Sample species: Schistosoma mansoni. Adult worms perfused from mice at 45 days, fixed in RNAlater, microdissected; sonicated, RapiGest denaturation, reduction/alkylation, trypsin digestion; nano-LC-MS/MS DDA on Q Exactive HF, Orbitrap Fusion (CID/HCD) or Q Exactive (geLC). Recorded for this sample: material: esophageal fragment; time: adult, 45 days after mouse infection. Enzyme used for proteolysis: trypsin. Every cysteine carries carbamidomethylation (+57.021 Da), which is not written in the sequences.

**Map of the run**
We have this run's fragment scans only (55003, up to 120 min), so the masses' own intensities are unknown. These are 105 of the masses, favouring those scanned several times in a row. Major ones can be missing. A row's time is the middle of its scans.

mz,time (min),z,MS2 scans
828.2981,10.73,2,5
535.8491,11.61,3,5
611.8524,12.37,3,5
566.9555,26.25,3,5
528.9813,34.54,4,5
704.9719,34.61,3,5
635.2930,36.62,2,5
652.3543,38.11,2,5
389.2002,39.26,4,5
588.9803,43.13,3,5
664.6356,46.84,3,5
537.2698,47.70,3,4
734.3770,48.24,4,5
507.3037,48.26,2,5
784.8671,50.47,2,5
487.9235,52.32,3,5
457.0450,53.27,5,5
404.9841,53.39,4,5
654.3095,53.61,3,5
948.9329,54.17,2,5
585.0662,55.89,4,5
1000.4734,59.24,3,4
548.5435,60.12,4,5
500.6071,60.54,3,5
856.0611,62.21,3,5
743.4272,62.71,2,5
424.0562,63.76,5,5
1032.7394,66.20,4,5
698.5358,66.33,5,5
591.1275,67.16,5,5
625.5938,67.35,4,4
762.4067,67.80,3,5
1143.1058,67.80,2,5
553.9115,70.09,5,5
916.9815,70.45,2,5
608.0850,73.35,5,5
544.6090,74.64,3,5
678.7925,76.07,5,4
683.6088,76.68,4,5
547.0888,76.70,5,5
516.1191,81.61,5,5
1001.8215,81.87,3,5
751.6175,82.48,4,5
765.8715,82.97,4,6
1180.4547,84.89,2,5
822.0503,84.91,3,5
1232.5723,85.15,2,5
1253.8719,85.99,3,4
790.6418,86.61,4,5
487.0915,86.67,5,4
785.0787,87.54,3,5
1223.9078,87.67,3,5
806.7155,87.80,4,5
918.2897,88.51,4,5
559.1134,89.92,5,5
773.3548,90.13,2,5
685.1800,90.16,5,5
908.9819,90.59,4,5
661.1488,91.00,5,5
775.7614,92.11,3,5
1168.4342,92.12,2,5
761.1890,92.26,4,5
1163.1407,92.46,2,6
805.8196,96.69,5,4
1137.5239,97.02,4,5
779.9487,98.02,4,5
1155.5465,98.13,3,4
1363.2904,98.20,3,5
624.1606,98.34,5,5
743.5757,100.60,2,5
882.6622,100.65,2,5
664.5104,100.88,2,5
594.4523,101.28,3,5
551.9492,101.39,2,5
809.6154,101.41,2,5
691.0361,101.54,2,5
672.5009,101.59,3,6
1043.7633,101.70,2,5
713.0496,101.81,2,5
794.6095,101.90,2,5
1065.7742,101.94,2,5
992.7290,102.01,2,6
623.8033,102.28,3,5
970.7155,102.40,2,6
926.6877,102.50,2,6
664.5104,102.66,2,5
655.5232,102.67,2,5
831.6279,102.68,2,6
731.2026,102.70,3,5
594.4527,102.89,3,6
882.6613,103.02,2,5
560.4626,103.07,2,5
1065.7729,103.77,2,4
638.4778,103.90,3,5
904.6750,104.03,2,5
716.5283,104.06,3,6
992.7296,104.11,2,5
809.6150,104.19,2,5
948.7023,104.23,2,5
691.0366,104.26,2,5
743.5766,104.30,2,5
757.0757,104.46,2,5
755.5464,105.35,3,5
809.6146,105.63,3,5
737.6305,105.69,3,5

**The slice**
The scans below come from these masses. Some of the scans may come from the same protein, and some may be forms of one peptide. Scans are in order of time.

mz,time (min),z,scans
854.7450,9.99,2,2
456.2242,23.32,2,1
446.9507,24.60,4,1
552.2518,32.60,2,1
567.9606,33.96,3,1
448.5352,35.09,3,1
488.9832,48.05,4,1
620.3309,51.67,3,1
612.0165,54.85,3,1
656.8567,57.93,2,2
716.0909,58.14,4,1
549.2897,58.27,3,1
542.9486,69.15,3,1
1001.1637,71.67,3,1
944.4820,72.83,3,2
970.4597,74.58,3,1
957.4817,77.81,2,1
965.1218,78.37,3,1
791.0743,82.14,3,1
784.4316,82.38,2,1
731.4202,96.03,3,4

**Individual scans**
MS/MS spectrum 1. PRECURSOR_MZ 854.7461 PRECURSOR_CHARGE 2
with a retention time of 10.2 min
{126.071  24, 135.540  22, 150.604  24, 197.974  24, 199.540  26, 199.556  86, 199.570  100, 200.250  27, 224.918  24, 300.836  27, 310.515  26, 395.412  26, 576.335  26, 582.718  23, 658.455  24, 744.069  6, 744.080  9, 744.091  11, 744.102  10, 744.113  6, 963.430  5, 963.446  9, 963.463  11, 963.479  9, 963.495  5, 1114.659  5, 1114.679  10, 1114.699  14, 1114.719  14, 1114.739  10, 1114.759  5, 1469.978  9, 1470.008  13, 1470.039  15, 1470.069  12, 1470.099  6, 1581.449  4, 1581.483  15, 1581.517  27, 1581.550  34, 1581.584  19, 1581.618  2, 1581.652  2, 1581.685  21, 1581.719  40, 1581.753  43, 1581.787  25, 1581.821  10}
First choice: unknown

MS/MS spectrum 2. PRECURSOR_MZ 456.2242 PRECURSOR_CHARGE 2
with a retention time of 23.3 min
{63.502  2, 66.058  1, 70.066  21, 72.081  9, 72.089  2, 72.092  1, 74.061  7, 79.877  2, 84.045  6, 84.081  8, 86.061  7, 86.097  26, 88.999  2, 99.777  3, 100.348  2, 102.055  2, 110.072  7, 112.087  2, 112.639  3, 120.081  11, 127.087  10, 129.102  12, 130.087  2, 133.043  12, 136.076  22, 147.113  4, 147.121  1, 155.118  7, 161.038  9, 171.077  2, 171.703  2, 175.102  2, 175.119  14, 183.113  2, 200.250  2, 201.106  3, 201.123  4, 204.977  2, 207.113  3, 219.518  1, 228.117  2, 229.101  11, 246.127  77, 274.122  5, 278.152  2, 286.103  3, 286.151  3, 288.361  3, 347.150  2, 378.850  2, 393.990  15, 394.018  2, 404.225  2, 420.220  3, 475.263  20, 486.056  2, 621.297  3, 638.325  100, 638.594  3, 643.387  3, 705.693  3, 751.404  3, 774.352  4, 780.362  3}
First choice: CIYATQR
Probability: 0.99
Close rivals: none close
Fragment assignments: 74.06 (Imm-T); 84.05 (Imm-Q-NH3); 86.10 (Imm-L/I); 112.09 (Imm-R-NH3); 133.04 (a1); 136.08 (Imm-Y); 175.12 (y1); 246.13 (a2); 274.12 (b2); 286.15 (y2-NH3); 404.23 (y3); 475.26 (y4); 621.30 (y5-NH3); 638.33 (y5); 751.40 (y6)

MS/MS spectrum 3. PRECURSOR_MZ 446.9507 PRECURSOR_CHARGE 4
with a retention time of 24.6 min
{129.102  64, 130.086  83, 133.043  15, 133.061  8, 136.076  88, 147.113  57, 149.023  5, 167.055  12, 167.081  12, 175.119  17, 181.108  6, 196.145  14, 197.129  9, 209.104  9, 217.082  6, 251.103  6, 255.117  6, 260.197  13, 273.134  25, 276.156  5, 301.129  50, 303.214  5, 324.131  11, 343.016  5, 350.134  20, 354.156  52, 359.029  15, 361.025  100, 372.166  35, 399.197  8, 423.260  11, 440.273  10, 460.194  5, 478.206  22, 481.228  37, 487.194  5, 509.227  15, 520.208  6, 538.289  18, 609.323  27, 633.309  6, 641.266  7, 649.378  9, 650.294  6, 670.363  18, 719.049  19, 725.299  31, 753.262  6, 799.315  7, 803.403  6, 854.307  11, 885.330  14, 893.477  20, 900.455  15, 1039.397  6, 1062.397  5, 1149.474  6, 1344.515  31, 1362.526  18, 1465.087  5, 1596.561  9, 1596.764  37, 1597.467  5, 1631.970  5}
First choice: HYAHTDCPGHADYIK
Probability: 0.99
Close rivals: none close
Fragment assignments: 129.10 (y1-H2O); 130.09 (y1-NH3); 133.04 (Imm-C(cam)); 136.08 (Imm-Y); 147.11 (y1); 181.11 (int. AH-CO); 209.10 (int. AH); 217.08 (int. TD); 255.12 (b4(2+)); 260.20 (y2); 273.13 (a2); 301.13 (b2); 324.13 (int. HAD); 350.13 (int. ADY); 354.16 (b3-H2O); 372.17 (b3); 423.26 (y3); 478.21 (int. PGHAD); 481.23 (a4); 487.19 (int. HADY); 509.23 (b4); 520.21 (b9(2+)); 538.29 (y4); 609.32 (y5); 641.27 (int. PGHADY); 725.30 (b6); 803.40 (y7); 885.33 (b7); 900.46 (y8); 1039.40 (b9); 1344.52 (b12-H2O); 1362.53 (b12)

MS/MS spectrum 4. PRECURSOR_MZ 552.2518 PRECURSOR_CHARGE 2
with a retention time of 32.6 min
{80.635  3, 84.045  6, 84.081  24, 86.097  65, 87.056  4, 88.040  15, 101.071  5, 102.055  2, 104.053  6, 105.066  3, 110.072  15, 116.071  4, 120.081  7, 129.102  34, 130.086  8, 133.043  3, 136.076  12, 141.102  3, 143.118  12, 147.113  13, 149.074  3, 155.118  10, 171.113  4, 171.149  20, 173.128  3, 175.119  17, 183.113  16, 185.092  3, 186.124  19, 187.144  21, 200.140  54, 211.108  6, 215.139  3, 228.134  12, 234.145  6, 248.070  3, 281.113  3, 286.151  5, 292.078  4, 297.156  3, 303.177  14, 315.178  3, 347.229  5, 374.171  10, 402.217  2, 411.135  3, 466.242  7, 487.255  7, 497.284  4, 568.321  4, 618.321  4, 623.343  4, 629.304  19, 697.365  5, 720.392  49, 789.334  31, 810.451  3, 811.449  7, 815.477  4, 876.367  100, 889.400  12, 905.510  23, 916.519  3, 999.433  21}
First choice: NLSCYYQR
Probability: 0.99
Close rivals: none close
Fragment assignments: 84.05 (Imm-Q-NH3); 86.10 (Imm-L/I); 87.06 (a1); 101.07 (Imm-Q); 133.04 (Imm-C(cam)); 136.08 (Imm-Y); 175.12 (y1); 200.14 (a2); 211.11 (b2-NH3); 228.13 (b2); 248.07 (int. SC); 286.15 (y2-NH3); 297.16 (b3-H2O); 303.18 (y2); 411.14 (int. SCY); 466.24 (y3); 629.30 (y4); 789.33 (y5); 876.37 (y6)
Another precursor seems to contribute: VVGKPFELSK (2+, m/z 552.33): 147.11 (y1); 234.15 (y2); 347.23 (y3); 623.34 (y5); 720.39 (y6); 905.51 (y8)

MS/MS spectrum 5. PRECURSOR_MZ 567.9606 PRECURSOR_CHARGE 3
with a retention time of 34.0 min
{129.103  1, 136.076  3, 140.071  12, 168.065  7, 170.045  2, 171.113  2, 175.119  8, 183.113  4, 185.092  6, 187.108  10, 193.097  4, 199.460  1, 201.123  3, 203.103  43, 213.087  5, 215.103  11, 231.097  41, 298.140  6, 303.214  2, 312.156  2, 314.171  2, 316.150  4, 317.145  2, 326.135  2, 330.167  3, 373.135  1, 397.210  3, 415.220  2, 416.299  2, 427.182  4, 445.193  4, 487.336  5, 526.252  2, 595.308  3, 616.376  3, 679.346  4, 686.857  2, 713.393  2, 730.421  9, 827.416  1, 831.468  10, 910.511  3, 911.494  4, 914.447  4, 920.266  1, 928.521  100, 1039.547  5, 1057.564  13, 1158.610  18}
First choice: TEVDVTEPTNEALKR
Probability: 0.99
Close rivals: none close
Fragment assignments: 175.12 (y1); 183.11 (int. VT-H2O); 187.11 (int. VD-CO); 201.12 (int. VT); 203.10 (a2); 213.09 (b2-H2O); 215.10 (int. VD); 231.10 (b2); 298.14 (int. DVT-H2O); 303.21 (y2); 312.16 (b3-H2O); 314.17 (int. VDV); 316.15 (int. DVT); 330.17 (b3); 415.22 (int. VDVT); 416.30 (y3); 427.18 (b4-H2O); 445.19 (b4); 487.34 (y4); 526.25 (b5-H2O); 616.38 (y5); 686.86 (y12(2+)); 713.39 (y6-NH3); 730.42 (y6); 831.47 (y7); 910.51 (y8-H2O); 911.49 (y8-NH3); 928.52 (y8); 1039.55 (y9-H2O); 1057.56 (y9); 1158.61 (y10)

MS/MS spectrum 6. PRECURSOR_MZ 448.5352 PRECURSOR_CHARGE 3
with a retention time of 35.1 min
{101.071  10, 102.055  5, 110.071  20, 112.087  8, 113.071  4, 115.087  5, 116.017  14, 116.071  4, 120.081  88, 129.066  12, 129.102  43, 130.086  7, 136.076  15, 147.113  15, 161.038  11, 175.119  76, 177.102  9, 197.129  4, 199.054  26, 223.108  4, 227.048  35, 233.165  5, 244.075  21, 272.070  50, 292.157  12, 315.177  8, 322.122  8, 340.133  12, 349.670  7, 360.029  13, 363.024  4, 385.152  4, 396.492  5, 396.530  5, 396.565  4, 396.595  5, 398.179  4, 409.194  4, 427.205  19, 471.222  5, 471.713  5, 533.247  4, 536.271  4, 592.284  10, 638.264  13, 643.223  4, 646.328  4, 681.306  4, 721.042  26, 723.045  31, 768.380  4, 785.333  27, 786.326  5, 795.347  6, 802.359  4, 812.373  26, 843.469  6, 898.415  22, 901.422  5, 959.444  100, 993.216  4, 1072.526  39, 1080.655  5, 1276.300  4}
First choice: CQ(-nh3)LFNDRHDR
Probability: 0.90
Close rivals: none close
Fragment assignments: 110.07 (Imm-H); 112.09 (Imm-R-NH3); 120.08 (Imm-F); 175.12 (y1); 244.08 (a2); 272.07 (b2); 292.16 (y4(2+)); 349.67 (y5(2+)); 385.15 (b3); 398.18 (y6-NH3(2+)); 409.19 (y3-H2O); 427.21 (y3); 471.22 (y7-H2O(2+)); 471.71 (y7-NH3(2+)); 533.25 (int. FNDR); 592.28 (y9(2+)); 681.31 (y5-NH3); 795.35 (y6-NH3); 812.37 (y6); 959.44 (y7); 1072.53 (y8)

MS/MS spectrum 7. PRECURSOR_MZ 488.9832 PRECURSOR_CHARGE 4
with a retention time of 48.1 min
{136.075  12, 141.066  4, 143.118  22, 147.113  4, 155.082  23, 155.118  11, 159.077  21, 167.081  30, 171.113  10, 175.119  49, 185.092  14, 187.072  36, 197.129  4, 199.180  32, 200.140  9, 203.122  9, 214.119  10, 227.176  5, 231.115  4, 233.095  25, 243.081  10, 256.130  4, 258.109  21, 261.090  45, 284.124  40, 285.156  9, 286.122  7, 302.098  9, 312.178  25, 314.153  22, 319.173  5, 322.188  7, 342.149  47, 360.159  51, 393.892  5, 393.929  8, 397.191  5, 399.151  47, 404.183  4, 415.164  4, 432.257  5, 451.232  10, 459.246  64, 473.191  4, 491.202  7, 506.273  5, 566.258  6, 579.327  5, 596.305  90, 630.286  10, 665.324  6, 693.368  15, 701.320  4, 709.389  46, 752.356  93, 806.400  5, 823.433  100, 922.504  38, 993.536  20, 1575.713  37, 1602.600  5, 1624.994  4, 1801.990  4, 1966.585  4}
First choice: EMVMPGEDAAVNLHFHR
Probability: 0.99
Close rivals: none close
Fragment assignments: 143.12 (int. AV-CO); 155.08 (int. PG); 159.08 (int. GE-CO); 171.11 (int. AV); 175.12 (y1); 187.07 (int. GE); 203.12 (int. MV-CO); 214.12 (int. VN); 231.12 (int. MV); 233.10 (a2); 243.08 (b2-H2O); 258.11 (int. DAA); 261.09 (b2); 284.12 (int. PGE); 285.16 (int. AVN); 286.12 (int. MPG); 302.10 (int. GED); 312.18 (y2); 342.15 (b3-H2O); 360.16 (b3); 399.15 (int. PGED); 415.16 (int. MPGE); 459.25 (y3); 473.19 (b4-H2O); 491.20 (b4); 596.31 (y4); 709.39 (y5); 806.40 (y6-NH3); 823.43 (y6); 922.50 (y7); 993.54 (y8)

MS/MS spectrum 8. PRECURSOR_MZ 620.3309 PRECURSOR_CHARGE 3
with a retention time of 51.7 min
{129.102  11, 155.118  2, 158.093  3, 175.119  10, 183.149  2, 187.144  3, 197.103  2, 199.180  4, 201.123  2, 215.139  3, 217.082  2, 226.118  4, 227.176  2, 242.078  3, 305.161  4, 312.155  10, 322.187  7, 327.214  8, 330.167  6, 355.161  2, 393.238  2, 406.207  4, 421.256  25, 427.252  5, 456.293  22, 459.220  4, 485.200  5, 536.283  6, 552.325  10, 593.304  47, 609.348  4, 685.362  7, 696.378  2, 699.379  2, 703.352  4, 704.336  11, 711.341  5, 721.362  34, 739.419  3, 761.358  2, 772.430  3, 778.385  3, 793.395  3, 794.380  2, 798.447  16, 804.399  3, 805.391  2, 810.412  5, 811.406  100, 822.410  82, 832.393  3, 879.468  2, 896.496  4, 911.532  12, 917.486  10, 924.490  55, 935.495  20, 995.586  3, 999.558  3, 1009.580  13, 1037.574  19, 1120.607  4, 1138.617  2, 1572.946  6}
First choice: GRIPQGSDLLTQGDVFR
Probability: 0.99
Close rivals: none close
Fragment assignments: 158.09 (y1-NH3); 175.12 (y1); 187.14 (int. LT-CO); 197.10 (b2-NH3); 199.18 (int. LL-CO); 215.14 (int. LT); 226.12 (int. PQ); 227.18 (int. LL); 305.16 (y2-NH3); 322.19 (y2); 327.21 (b3); 406.21 (b8(2+)); 421.26 (y3); 485.20 (int. PQGSD); 536.28 (y4); 552.33 (b5); 593.30 (y5); 609.35 (b6); 696.38 (b7); 703.35 (y6-H2O); 704.34 (y6-NH3); 721.36 (y6); 793.40 (b8-H2O); 794.38 (b8-NH3); 804.40 (y7-H2O); 805.39 (y7-NH3); 811.41 (b8); 822.41 (y7); 896.50 (a9); 917.49 (y8-H2O); 924.49 (b9); 935.50 (y8); 1009.58 (a10); 1037.57 (b10); 1120.61 (b11-H2O); 1138.62 (b11)

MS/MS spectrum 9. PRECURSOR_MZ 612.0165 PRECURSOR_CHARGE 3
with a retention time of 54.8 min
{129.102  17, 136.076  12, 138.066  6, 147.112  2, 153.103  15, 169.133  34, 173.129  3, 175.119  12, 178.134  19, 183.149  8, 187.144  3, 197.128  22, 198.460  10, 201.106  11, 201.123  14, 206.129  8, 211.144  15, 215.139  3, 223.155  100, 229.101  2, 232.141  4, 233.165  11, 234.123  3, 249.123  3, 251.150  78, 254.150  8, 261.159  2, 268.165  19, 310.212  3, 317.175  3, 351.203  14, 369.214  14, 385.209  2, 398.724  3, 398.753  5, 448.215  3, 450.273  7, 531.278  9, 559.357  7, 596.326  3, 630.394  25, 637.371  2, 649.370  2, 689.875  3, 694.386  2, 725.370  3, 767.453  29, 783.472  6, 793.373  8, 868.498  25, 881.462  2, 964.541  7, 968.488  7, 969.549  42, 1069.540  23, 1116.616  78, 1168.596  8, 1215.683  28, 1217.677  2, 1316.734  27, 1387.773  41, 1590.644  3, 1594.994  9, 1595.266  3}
First choice: HLPVATVFTTHATLLGR
Probability: 0.99
Close rivals: none close
Fragment assignments: 169.13 (int. PV-CO); 173.13 (int. TV-CO); 175.12 (y1); 183.15 (int. LP-CO); 187.14 (int. TL-CO); 197.13 (int. PV); 201.12 (int. TV); 211.14 (int. LP); 215.14 (int. TL); 223.16 (a2); 232.14 (y2); 249.12 (int. FT); 251.15 (b2); 268.17 (int. PVA); 310.21 (int. LPV); 369.21 (int. PVAT); 559.36 (y5); 630.39 (y6); 694.39 (y13(2+)); 767.45 (y7); 868.50 (y8); 969.55 (y9); 1116.62 (y10); 1215.68 (y11); 1316.73 (y12); 1387.77 (y13)

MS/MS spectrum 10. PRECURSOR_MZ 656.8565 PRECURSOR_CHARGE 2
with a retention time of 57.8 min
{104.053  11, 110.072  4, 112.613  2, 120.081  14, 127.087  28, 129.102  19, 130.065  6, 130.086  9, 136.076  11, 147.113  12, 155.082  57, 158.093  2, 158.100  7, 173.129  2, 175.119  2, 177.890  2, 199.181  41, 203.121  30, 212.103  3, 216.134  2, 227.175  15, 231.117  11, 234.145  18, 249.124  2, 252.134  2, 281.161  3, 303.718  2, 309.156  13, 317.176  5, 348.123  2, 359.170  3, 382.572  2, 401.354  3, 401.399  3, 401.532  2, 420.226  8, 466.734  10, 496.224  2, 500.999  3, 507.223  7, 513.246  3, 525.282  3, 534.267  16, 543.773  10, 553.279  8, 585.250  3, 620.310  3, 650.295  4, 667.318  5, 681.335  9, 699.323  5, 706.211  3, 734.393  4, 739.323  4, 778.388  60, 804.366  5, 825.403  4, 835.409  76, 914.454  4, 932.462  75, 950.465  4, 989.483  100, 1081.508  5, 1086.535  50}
First choice: ILPGPGPFNWSK
Probability: 0.99
Close rivals: none close
Fragment assignments: 120.08 (Imm-F); 127.09 (int. PG-CO); 129.10 (y1-H2O); 130.09 (y1-NH3); 147.11 (y1); 155.08 (int. PG); 199.18 (a2); 212.10 (int. GPG); 216.13 (y2-H2O); 227.18 (b2); 234.15 (y2); 252.13 (int. PGP); 309.16 (int. PGPG); 359.17 (int. PFN); 420.23 (y3); 466.73 (y8(2+)); 513.25 (int. PGPFN); 534.27 (y4); 543.77 (y10(2+)); 553.28 (int. PGPGPF); 681.34 (y5); 699.32 (int. PGPFNW); 778.39 (y6); 835.41 (y7); 914.45 (y8-H2O); 932.46 (y8); 989.48 (y9); 1086.54 (y10)

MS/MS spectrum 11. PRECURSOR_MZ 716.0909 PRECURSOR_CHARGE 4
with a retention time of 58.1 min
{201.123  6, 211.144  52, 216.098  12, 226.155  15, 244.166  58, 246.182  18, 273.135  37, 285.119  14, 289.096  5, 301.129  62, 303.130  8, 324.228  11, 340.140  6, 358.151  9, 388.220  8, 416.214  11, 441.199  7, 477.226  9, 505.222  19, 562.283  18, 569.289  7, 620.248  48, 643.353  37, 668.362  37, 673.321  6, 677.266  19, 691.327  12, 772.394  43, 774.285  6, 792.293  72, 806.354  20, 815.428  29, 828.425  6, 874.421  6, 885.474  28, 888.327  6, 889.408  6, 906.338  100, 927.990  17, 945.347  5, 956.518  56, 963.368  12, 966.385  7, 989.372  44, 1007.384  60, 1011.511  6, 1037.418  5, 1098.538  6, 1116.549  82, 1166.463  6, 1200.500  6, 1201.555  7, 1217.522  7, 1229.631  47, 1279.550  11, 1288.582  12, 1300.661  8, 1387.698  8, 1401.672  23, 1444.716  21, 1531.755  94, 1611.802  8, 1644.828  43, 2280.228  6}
First choice: HYGFDGDNTPIISGSALCALENREPK
Probability: 0.99
Close rivals: none close
Fragment assignments: 201.12 (int. IS); 211.14 (int. PI); 216.10 (int. NT); 226.16 (y2-H2O); 244.17 (y2); 273.14 (a2); 301.13 (b2); 303.13 (int. SGSA); 324.23 (int. PII); 340.14 (b3-H2O); 358.15 (b3); 477.23 (a4); 505.22 (b4); 620.25 (b5); 643.35 (y5); 677.27 (b6); 772.39 (y6); 774.29 (b7-H2O); 792.29 (b7); 885.47 (y7); 888.33 (b8-H2O); 906.34 (b8); 927.99 (y17(2+)); 956.52 (y8); 989.37 (b9-H2O); 1007.38 (b9); 1098.54 (y9-H2O); 1116.55 (y9); 1200.50 (b11-NH3); 1217.52 (b11); 1229.63 (y10); 1300.66 (y11); 1387.70 (y12); 1444.72 (y13); 1531.76 (y14); 1644.83 (y15)

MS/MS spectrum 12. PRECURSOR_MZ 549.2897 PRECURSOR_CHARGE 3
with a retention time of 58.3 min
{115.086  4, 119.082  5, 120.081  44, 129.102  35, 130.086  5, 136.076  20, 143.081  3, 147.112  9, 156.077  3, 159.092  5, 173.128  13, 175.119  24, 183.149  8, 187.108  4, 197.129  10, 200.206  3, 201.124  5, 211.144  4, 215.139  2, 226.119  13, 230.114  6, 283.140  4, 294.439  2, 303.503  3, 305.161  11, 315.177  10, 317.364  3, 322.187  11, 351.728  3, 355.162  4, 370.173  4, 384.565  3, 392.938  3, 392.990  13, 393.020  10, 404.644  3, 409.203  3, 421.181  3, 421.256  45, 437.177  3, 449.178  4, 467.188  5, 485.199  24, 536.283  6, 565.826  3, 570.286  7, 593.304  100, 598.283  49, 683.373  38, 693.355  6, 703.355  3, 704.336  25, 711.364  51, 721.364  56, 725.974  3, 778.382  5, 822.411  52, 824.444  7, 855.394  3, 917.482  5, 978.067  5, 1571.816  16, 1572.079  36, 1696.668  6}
Against scan 8, the neutral mass is about 213.12 Da lighter. Shared peaks include scan 8's y1, y2, y3, y4, y5, y6 and y7. Moved by the same mass: that scan's b8 to 598.28 (b6 here), b9 to 711.36 (b7 here), b10 to 824.44 (b8 here).
First choice: IPQGSDLLTQGDVFR
Probability: 0.99
Close rivals: none close
Fragment assignments: 120.08 (Imm-F); 175.12 (y1); 183.15 (a2); 197.13 (int. LT-H2O); 211.14 (b2); 215.14 (int. LT); 226.12 (int. PQ); 230.11 (int. TQ); 283.14 (int. PQG); 305.16 (y2-NH3); 322.19 (y2); 370.17 (int. PQGS); 421.26 (y3); 485.20 (int. PQGSD); 536.28 (y4); 570.29 (a6); 593.30 (y5); 598.28 (b6); 683.37 (a7); 693.36 (b7-H2O); 703.36 (y6-H2O); 704.34 (y6-NH3); 711.36 (b7); 721.36 (y6); 822.41 (y7); 824.44 (b8); 917.48 (y8-H2O)

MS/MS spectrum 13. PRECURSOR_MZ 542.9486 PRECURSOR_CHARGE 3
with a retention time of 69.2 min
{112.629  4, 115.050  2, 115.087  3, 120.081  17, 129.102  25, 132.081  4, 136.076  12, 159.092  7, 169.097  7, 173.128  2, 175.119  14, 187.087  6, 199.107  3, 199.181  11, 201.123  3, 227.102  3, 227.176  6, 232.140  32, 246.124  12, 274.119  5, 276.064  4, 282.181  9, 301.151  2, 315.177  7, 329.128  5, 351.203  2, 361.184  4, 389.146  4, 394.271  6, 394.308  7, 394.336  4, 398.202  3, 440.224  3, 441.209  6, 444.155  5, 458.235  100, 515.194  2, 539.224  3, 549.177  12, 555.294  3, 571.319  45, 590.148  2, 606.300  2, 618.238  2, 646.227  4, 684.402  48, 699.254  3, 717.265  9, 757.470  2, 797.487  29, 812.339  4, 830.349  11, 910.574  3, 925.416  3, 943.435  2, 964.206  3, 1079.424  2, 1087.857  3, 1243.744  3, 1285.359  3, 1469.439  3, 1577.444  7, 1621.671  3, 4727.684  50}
First choice: SWDCPAILILPEGR
Probability: 0.99
Close rivals: none close
Fragment assignments: 159.09 (Imm-W); 169.10 (int. PA); 175.12 (y1); 199.11 (int. PE-CO); 199.18 (int. IL-CO); 227.10 (int. PE); 227.18 (int. IL); 232.14 (y2); 246.12 (a2); 274.12 (b2); 276.06 (int. DC); 282.18 (int. PAI); 329.13 (int. CPA); 361.18 (y3); 389.15 (b3); 440.22 (y4-H2O); 441.21 (y4-NH3); 444.16 (int. DCPA); 458.24 (y4); 549.18 (b4); 571.32 (y5); 618.24 (a5); 646.23 (b5); 684.40 (y6); 699.25 (b6-H2O); 717.27 (b6); 797.49 (y7); 812.34 (b7-H2O); 830.35 (b7); 910.57 (y8); 925.42 (b8-H2O); 943.44 (b8)

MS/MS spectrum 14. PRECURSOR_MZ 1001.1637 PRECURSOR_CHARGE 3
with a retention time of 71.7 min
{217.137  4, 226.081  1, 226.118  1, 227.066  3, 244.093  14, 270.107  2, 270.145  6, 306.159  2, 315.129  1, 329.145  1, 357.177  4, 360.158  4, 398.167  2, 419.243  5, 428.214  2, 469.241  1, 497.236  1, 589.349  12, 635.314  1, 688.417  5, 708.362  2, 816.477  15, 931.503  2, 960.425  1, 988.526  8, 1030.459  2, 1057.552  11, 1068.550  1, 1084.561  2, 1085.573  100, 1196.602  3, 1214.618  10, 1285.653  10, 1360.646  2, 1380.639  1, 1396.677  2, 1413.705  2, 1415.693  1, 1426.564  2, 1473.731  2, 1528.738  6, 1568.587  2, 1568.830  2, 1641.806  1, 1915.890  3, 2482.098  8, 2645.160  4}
First choice: STVTGIEM(ox)FHQLLDQAEPGDQVGILMR
Probability: 0.99
Close rivals: none close
Fragment assignments: 244.09 (int. DQ); 270.11 (int. PGD); 270.15 (b3-H2O); 306.16 (y2); 315.13 (int. DQA); 329.15 (int. QAE); 357.18 (int. LDQ); 398.17 (int. PGDQ); 419.24 (y3); 428.21 (b5-H2O); 497.24 (int. PGDQV); 589.35 (y5); 688.42 (y6); 816.48 (y7); 931.50 (y8); 988.53 (y9); 1068.55 (y10-NH3); 1085.57 (y10); 1196.60 (y11-H2O); 1214.62 (y11); 1285.65 (y12); 1360.65 (b12); 1396.68 (y13-NH3); 1413.71 (y13); 1473.73 (b13); 1528.74 (y14); 1641.81 (y15)

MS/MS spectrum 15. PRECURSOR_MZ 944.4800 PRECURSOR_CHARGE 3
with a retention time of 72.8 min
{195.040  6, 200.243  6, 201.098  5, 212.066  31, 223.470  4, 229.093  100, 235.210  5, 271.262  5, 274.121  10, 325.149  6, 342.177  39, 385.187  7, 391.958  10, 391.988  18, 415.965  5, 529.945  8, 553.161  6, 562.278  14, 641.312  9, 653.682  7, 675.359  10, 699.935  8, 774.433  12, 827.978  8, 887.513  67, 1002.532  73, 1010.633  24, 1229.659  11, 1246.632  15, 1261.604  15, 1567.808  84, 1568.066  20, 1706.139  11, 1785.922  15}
First choice: NNLPPICTHNVVQDNIDLVLCNLR
Probability: 0.90
Close rivals: none close
Fragment assignments: 201.10 (a2); 212.07 (b2-NH3); 229.09 (b2); 274.12 (int. IC); 325.15 (b3-NH3); 342.18 (b3); 562.28 (y4); 675.36 (y5); 774.43 (y6); 887.51 (y7); 1002.53 (y8); 1229.66 (y10)

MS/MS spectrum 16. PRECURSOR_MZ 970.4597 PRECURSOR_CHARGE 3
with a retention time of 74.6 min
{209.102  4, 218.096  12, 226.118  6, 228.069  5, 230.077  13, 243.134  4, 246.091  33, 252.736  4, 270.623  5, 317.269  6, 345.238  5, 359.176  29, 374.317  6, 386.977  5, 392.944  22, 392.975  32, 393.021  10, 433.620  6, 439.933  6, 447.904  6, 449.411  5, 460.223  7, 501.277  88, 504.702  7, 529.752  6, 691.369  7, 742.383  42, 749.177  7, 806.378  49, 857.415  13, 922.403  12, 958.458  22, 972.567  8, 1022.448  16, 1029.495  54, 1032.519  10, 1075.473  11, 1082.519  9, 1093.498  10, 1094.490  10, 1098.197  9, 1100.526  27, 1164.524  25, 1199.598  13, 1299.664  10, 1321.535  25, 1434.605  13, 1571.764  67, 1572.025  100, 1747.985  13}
First choice: NMITGANQMECAILVVAATDGTM(ox)PQTR
Probability: 0.90
Close rivals: none close
Fragment assignments: 218.10 (a2); 246.09 (b2); 359.18 (b3); 460.22 (b4); 501.28 (y4); 742.38 (y7-CH4SO); 806.38 (y7); 857.42 (y8-CH4SO); 958.46 (y9-CH4SO); 1022.45 (y9); 1029.50 (y10-CH4SO); 1075.47 (y10-H2O); 1093.50 (y10); 1100.53 (y11-CH4SO); 1164.52 (y11); 1199.60 (y12-CH4SO); 1321.54 (b12); 1434.61 (b13)

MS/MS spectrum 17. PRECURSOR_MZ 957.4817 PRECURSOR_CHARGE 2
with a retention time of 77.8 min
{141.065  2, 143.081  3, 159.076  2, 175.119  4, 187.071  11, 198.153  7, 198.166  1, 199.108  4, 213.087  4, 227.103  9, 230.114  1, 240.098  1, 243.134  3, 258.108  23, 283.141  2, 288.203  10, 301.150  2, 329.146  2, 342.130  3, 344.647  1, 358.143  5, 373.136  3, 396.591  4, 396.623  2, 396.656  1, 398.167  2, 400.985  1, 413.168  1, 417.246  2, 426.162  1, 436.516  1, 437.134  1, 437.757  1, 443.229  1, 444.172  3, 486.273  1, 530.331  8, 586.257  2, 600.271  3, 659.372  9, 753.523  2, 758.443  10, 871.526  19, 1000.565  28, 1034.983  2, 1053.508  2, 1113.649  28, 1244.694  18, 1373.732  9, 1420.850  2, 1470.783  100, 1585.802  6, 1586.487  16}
First choice: ADAADPEMLELVELEIR
Probability: 0.99
Close rivals: none close
Fragment assignments: 143.08 (int. AA); 159.08 (a2); 175.12 (y1); 187.07 (b2); 199.11 (int. PE-CO); 213.09 (int. DP); 227.10 (int. PE); 230.11 (a3); 240.10 (b3-H2O); 243.13 (int. LE); 258.11 (b3); 288.20 (y2); 301.15 (a4); 329.15 (b4); 342.13 (int. DPE); 358.14 (int. PEM); 373.14 (int. DAAD); 413.17 (int. ADPE); 417.25 (y3); 426.16 (b5-H2O); 444.17 (b5); 530.33 (y4); 600.27 (int. PEMLE); 659.37 (y5); 758.44 (y6); 871.53 (y7); 1000.57 (y8); 1113.65 (y9); 1244.69 (y10); 1373.73 (y11); 1470.78 (y12); 1585.80 (y13)

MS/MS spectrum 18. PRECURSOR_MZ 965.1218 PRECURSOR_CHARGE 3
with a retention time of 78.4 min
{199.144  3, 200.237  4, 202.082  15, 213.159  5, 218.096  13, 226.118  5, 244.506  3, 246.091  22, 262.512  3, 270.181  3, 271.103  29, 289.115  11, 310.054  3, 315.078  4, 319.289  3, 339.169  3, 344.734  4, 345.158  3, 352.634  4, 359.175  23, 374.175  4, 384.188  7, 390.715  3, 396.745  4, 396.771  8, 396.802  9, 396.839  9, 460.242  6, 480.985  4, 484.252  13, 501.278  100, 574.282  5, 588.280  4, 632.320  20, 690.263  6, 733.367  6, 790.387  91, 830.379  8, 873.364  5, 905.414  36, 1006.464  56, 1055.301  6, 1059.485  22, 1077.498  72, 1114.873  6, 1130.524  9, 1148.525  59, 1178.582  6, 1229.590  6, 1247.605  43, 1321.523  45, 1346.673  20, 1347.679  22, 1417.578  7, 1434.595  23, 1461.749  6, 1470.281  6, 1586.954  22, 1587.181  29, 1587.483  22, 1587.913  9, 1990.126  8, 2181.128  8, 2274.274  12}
Relative to scan 16, the neutral mass is about 16.01 Da lighter. Recurring here: scan 16's b2, b3, b12 and y4. Shifted by that mass: scan 16's y10 to 1077.50.
First choice: NMITGANQMECAILVVAATDGTMPQTR
Probability: 0.90
Close rivals: none close
Fragment assignments: 199.14 (int. VV); 213.16 (int. LV); 218.10 (a2); 226.12 (int. PQ); 246.09 (b2); 270.18 (int. VVA); 345.16 (int. CAI); 359.18 (b3); 484.25 (y4-NH3); 501.28 (y4); 588.28 (b6); 632.32 (y5); 733.37 (y6); 790.39 (y7); 830.38 (b8); 905.41 (y8); 1006.46 (y9); 1059.49 (y10-H2O); 1077.50 (y10); 1130.52 (y11-H2O); 1229.59 (y12-H2O); 1247.61 (y12); 1321.52 (b12); 1346.67 (y13); 1347.68 (y13 13C); 1417.58 (b13-NH3)

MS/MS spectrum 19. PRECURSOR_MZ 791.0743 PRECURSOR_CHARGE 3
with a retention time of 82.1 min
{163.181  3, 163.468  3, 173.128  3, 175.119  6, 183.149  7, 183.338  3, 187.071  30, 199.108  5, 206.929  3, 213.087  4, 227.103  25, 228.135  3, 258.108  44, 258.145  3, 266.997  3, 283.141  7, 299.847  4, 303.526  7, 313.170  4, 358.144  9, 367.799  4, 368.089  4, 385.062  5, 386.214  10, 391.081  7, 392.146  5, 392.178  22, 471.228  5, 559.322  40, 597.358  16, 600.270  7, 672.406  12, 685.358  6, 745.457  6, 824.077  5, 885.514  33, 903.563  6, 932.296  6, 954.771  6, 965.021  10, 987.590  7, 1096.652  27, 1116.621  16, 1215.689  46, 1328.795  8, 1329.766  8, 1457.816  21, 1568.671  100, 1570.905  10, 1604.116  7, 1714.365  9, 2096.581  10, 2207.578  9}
Against scan 17, this peptide measures about 457.25 Da heavier. The peaks in common include that scan's b2 and b3. Shifted by that mass: scan 17's y2 to 745.46 (y6 here), y4 to 987.59 (y8 here), y5 to 1116.62 (y9 here), y6 to 1215.69 (y10 here), y7 to 1328.80 (y11 here).
First choice: ADAADPEMLELVELEIRDTLK
Probability: 0.90
Close rivals: none close
Fragment assignments: 187.07 (b2); 258.11 (b3); 358.14 (int. PEM); 471.23 (int. PEML); 600.27 (int. PEMLE); 745.46 (y6); 987.59 (y8); 1116.62 (y9); 1215.69 (y10); 1328.80 (y11); 1457.82 (y12); 1570.91 (y13)

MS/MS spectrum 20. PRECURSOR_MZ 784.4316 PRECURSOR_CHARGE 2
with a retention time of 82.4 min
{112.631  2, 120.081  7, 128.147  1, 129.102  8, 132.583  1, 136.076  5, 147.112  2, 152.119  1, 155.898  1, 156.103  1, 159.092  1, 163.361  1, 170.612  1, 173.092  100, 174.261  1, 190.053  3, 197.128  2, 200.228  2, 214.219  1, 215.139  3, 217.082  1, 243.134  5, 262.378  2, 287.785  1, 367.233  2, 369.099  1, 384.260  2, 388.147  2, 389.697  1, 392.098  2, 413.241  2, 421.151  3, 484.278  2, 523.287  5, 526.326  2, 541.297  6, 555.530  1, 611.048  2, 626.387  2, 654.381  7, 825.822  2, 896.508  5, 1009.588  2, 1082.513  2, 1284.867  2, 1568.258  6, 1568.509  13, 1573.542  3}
First choice: LELGLGAIEITDAVPG
Probability: 0.90
Close rivals: none close
Fragment assignments: 173.09 (y2); 197.13 (int. VP); 215.14 (a2); 217.08 (int. TD); 243.13 (b2); 413.24 (b4); 526.33 (b5); 626.39 (a7); 654.38 (b7); 896.51 (b9); 1009.59 (b10)

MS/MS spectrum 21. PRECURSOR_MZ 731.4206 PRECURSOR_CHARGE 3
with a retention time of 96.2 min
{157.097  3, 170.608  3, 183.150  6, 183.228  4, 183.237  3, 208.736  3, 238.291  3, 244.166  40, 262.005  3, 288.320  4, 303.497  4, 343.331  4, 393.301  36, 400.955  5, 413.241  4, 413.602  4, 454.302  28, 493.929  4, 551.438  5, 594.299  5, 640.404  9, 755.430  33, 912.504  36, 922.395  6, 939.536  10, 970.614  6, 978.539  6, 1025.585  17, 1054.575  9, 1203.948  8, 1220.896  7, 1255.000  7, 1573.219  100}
First choice: LGIEKIEELLDAIDSVPLPK
Probability: 0.90
Close rivals: none close
Fragment assignments: 244.17 (y2); 413.24 (b4); 454.30 (y4); 640.40 (y6); 755.43 (y7); 912.50 (b8); 1025.59 (b9); 1054.58 (y10)

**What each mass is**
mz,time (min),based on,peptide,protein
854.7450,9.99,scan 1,unknown,-
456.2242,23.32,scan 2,CIYATQR,Glycogen [starch] synthase (A0A3Q0KCW2)
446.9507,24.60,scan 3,HYAHTDCPGHADYIK,Elongation factor Tu (G4V780)
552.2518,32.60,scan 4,NLSCYYQR,Glycogen [starch] synthase (A0A3Q0KCW2)
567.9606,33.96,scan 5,TEVDVTEPTNEALKR,Glycogen [starch] synthase (A0A3Q0KCW2)
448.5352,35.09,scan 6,CQ(-nh3)LFNDRHDR,Glycogen [starch] synthase (A0A3Q0KCW2)
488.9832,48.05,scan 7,EMVMPGEDAAVNLHFHR,Elongation factor Tu (G4V780)
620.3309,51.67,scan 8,GRIPQGSDLLTQGDVFR,Glycogen [starch] synthase (A0A3Q0KCW2)
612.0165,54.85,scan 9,HLPVATVFTTHATLLGR,Glycogen [starch] synthase (A0A3Q0KCW2)
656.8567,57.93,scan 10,ILPGPGPFNWSK,Elongation factor Tu (G4V780)
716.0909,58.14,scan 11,HYGFDGDNTPIISGSALCALENREPK,Elongation factor Tu (G4V780)
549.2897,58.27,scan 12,IPQGSDLLTQGDVFR,Glycogen [starch] synthase (A0A3Q0KCW2)
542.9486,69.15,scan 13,SWDCPAILILPEGR,Elongation factor Tu (G4V780)
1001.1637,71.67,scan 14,STVTGIEM(ox)FHQLLDQAEPGDQVGILMR,Elongation factor Tu (G4V780)
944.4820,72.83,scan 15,NNLPPICTHNVVQDNIDLVLCNLR,Glycogen [starch] synthase (A0A3Q0KCW2)
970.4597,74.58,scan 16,NMITGANQMECAILVVAATDGTM(ox)PQTR,Elongation factor Tu (G4V780)
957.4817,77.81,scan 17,ADAADPEMLELVELEIR,Elongation factor Tu (G4V780)
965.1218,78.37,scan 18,NMITGANQMECAILVVAATDGTMPQTR,Elongation factor Tu (G4V780)
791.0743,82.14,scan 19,ADAADPEMLELVELEIRDTLK,Elongation factor Tu (G4V780)
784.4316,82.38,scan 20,LELGLGAIEITDAVPG,Glycogen [starch] synthase (A0A3Q0KCW2)
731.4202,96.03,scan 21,LGIEKIEELLDAIDSVPLPK,Elongation factor Tu (G4V780)

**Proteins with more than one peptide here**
- Scans 2, 4, 5, 6, 8, 9, 12, 15 and 20: 9 peptides of Glycogen [starch] synthase (A0A3Q0KCW2). These scans cover residues 83-97, 208-224, 424-440, 444-474, 476-485, 613-620 and 698-713 of its 713 residues.
- Scans 3, 7, 10, 11, 13, 14, 16, 17, 18, 19 and 21: 10 peptides of Elongation factor Tu (G4V780). These scans cover residues 111-152, 173-239, 289-315, 370-400 and 427-438 of its 438 residues.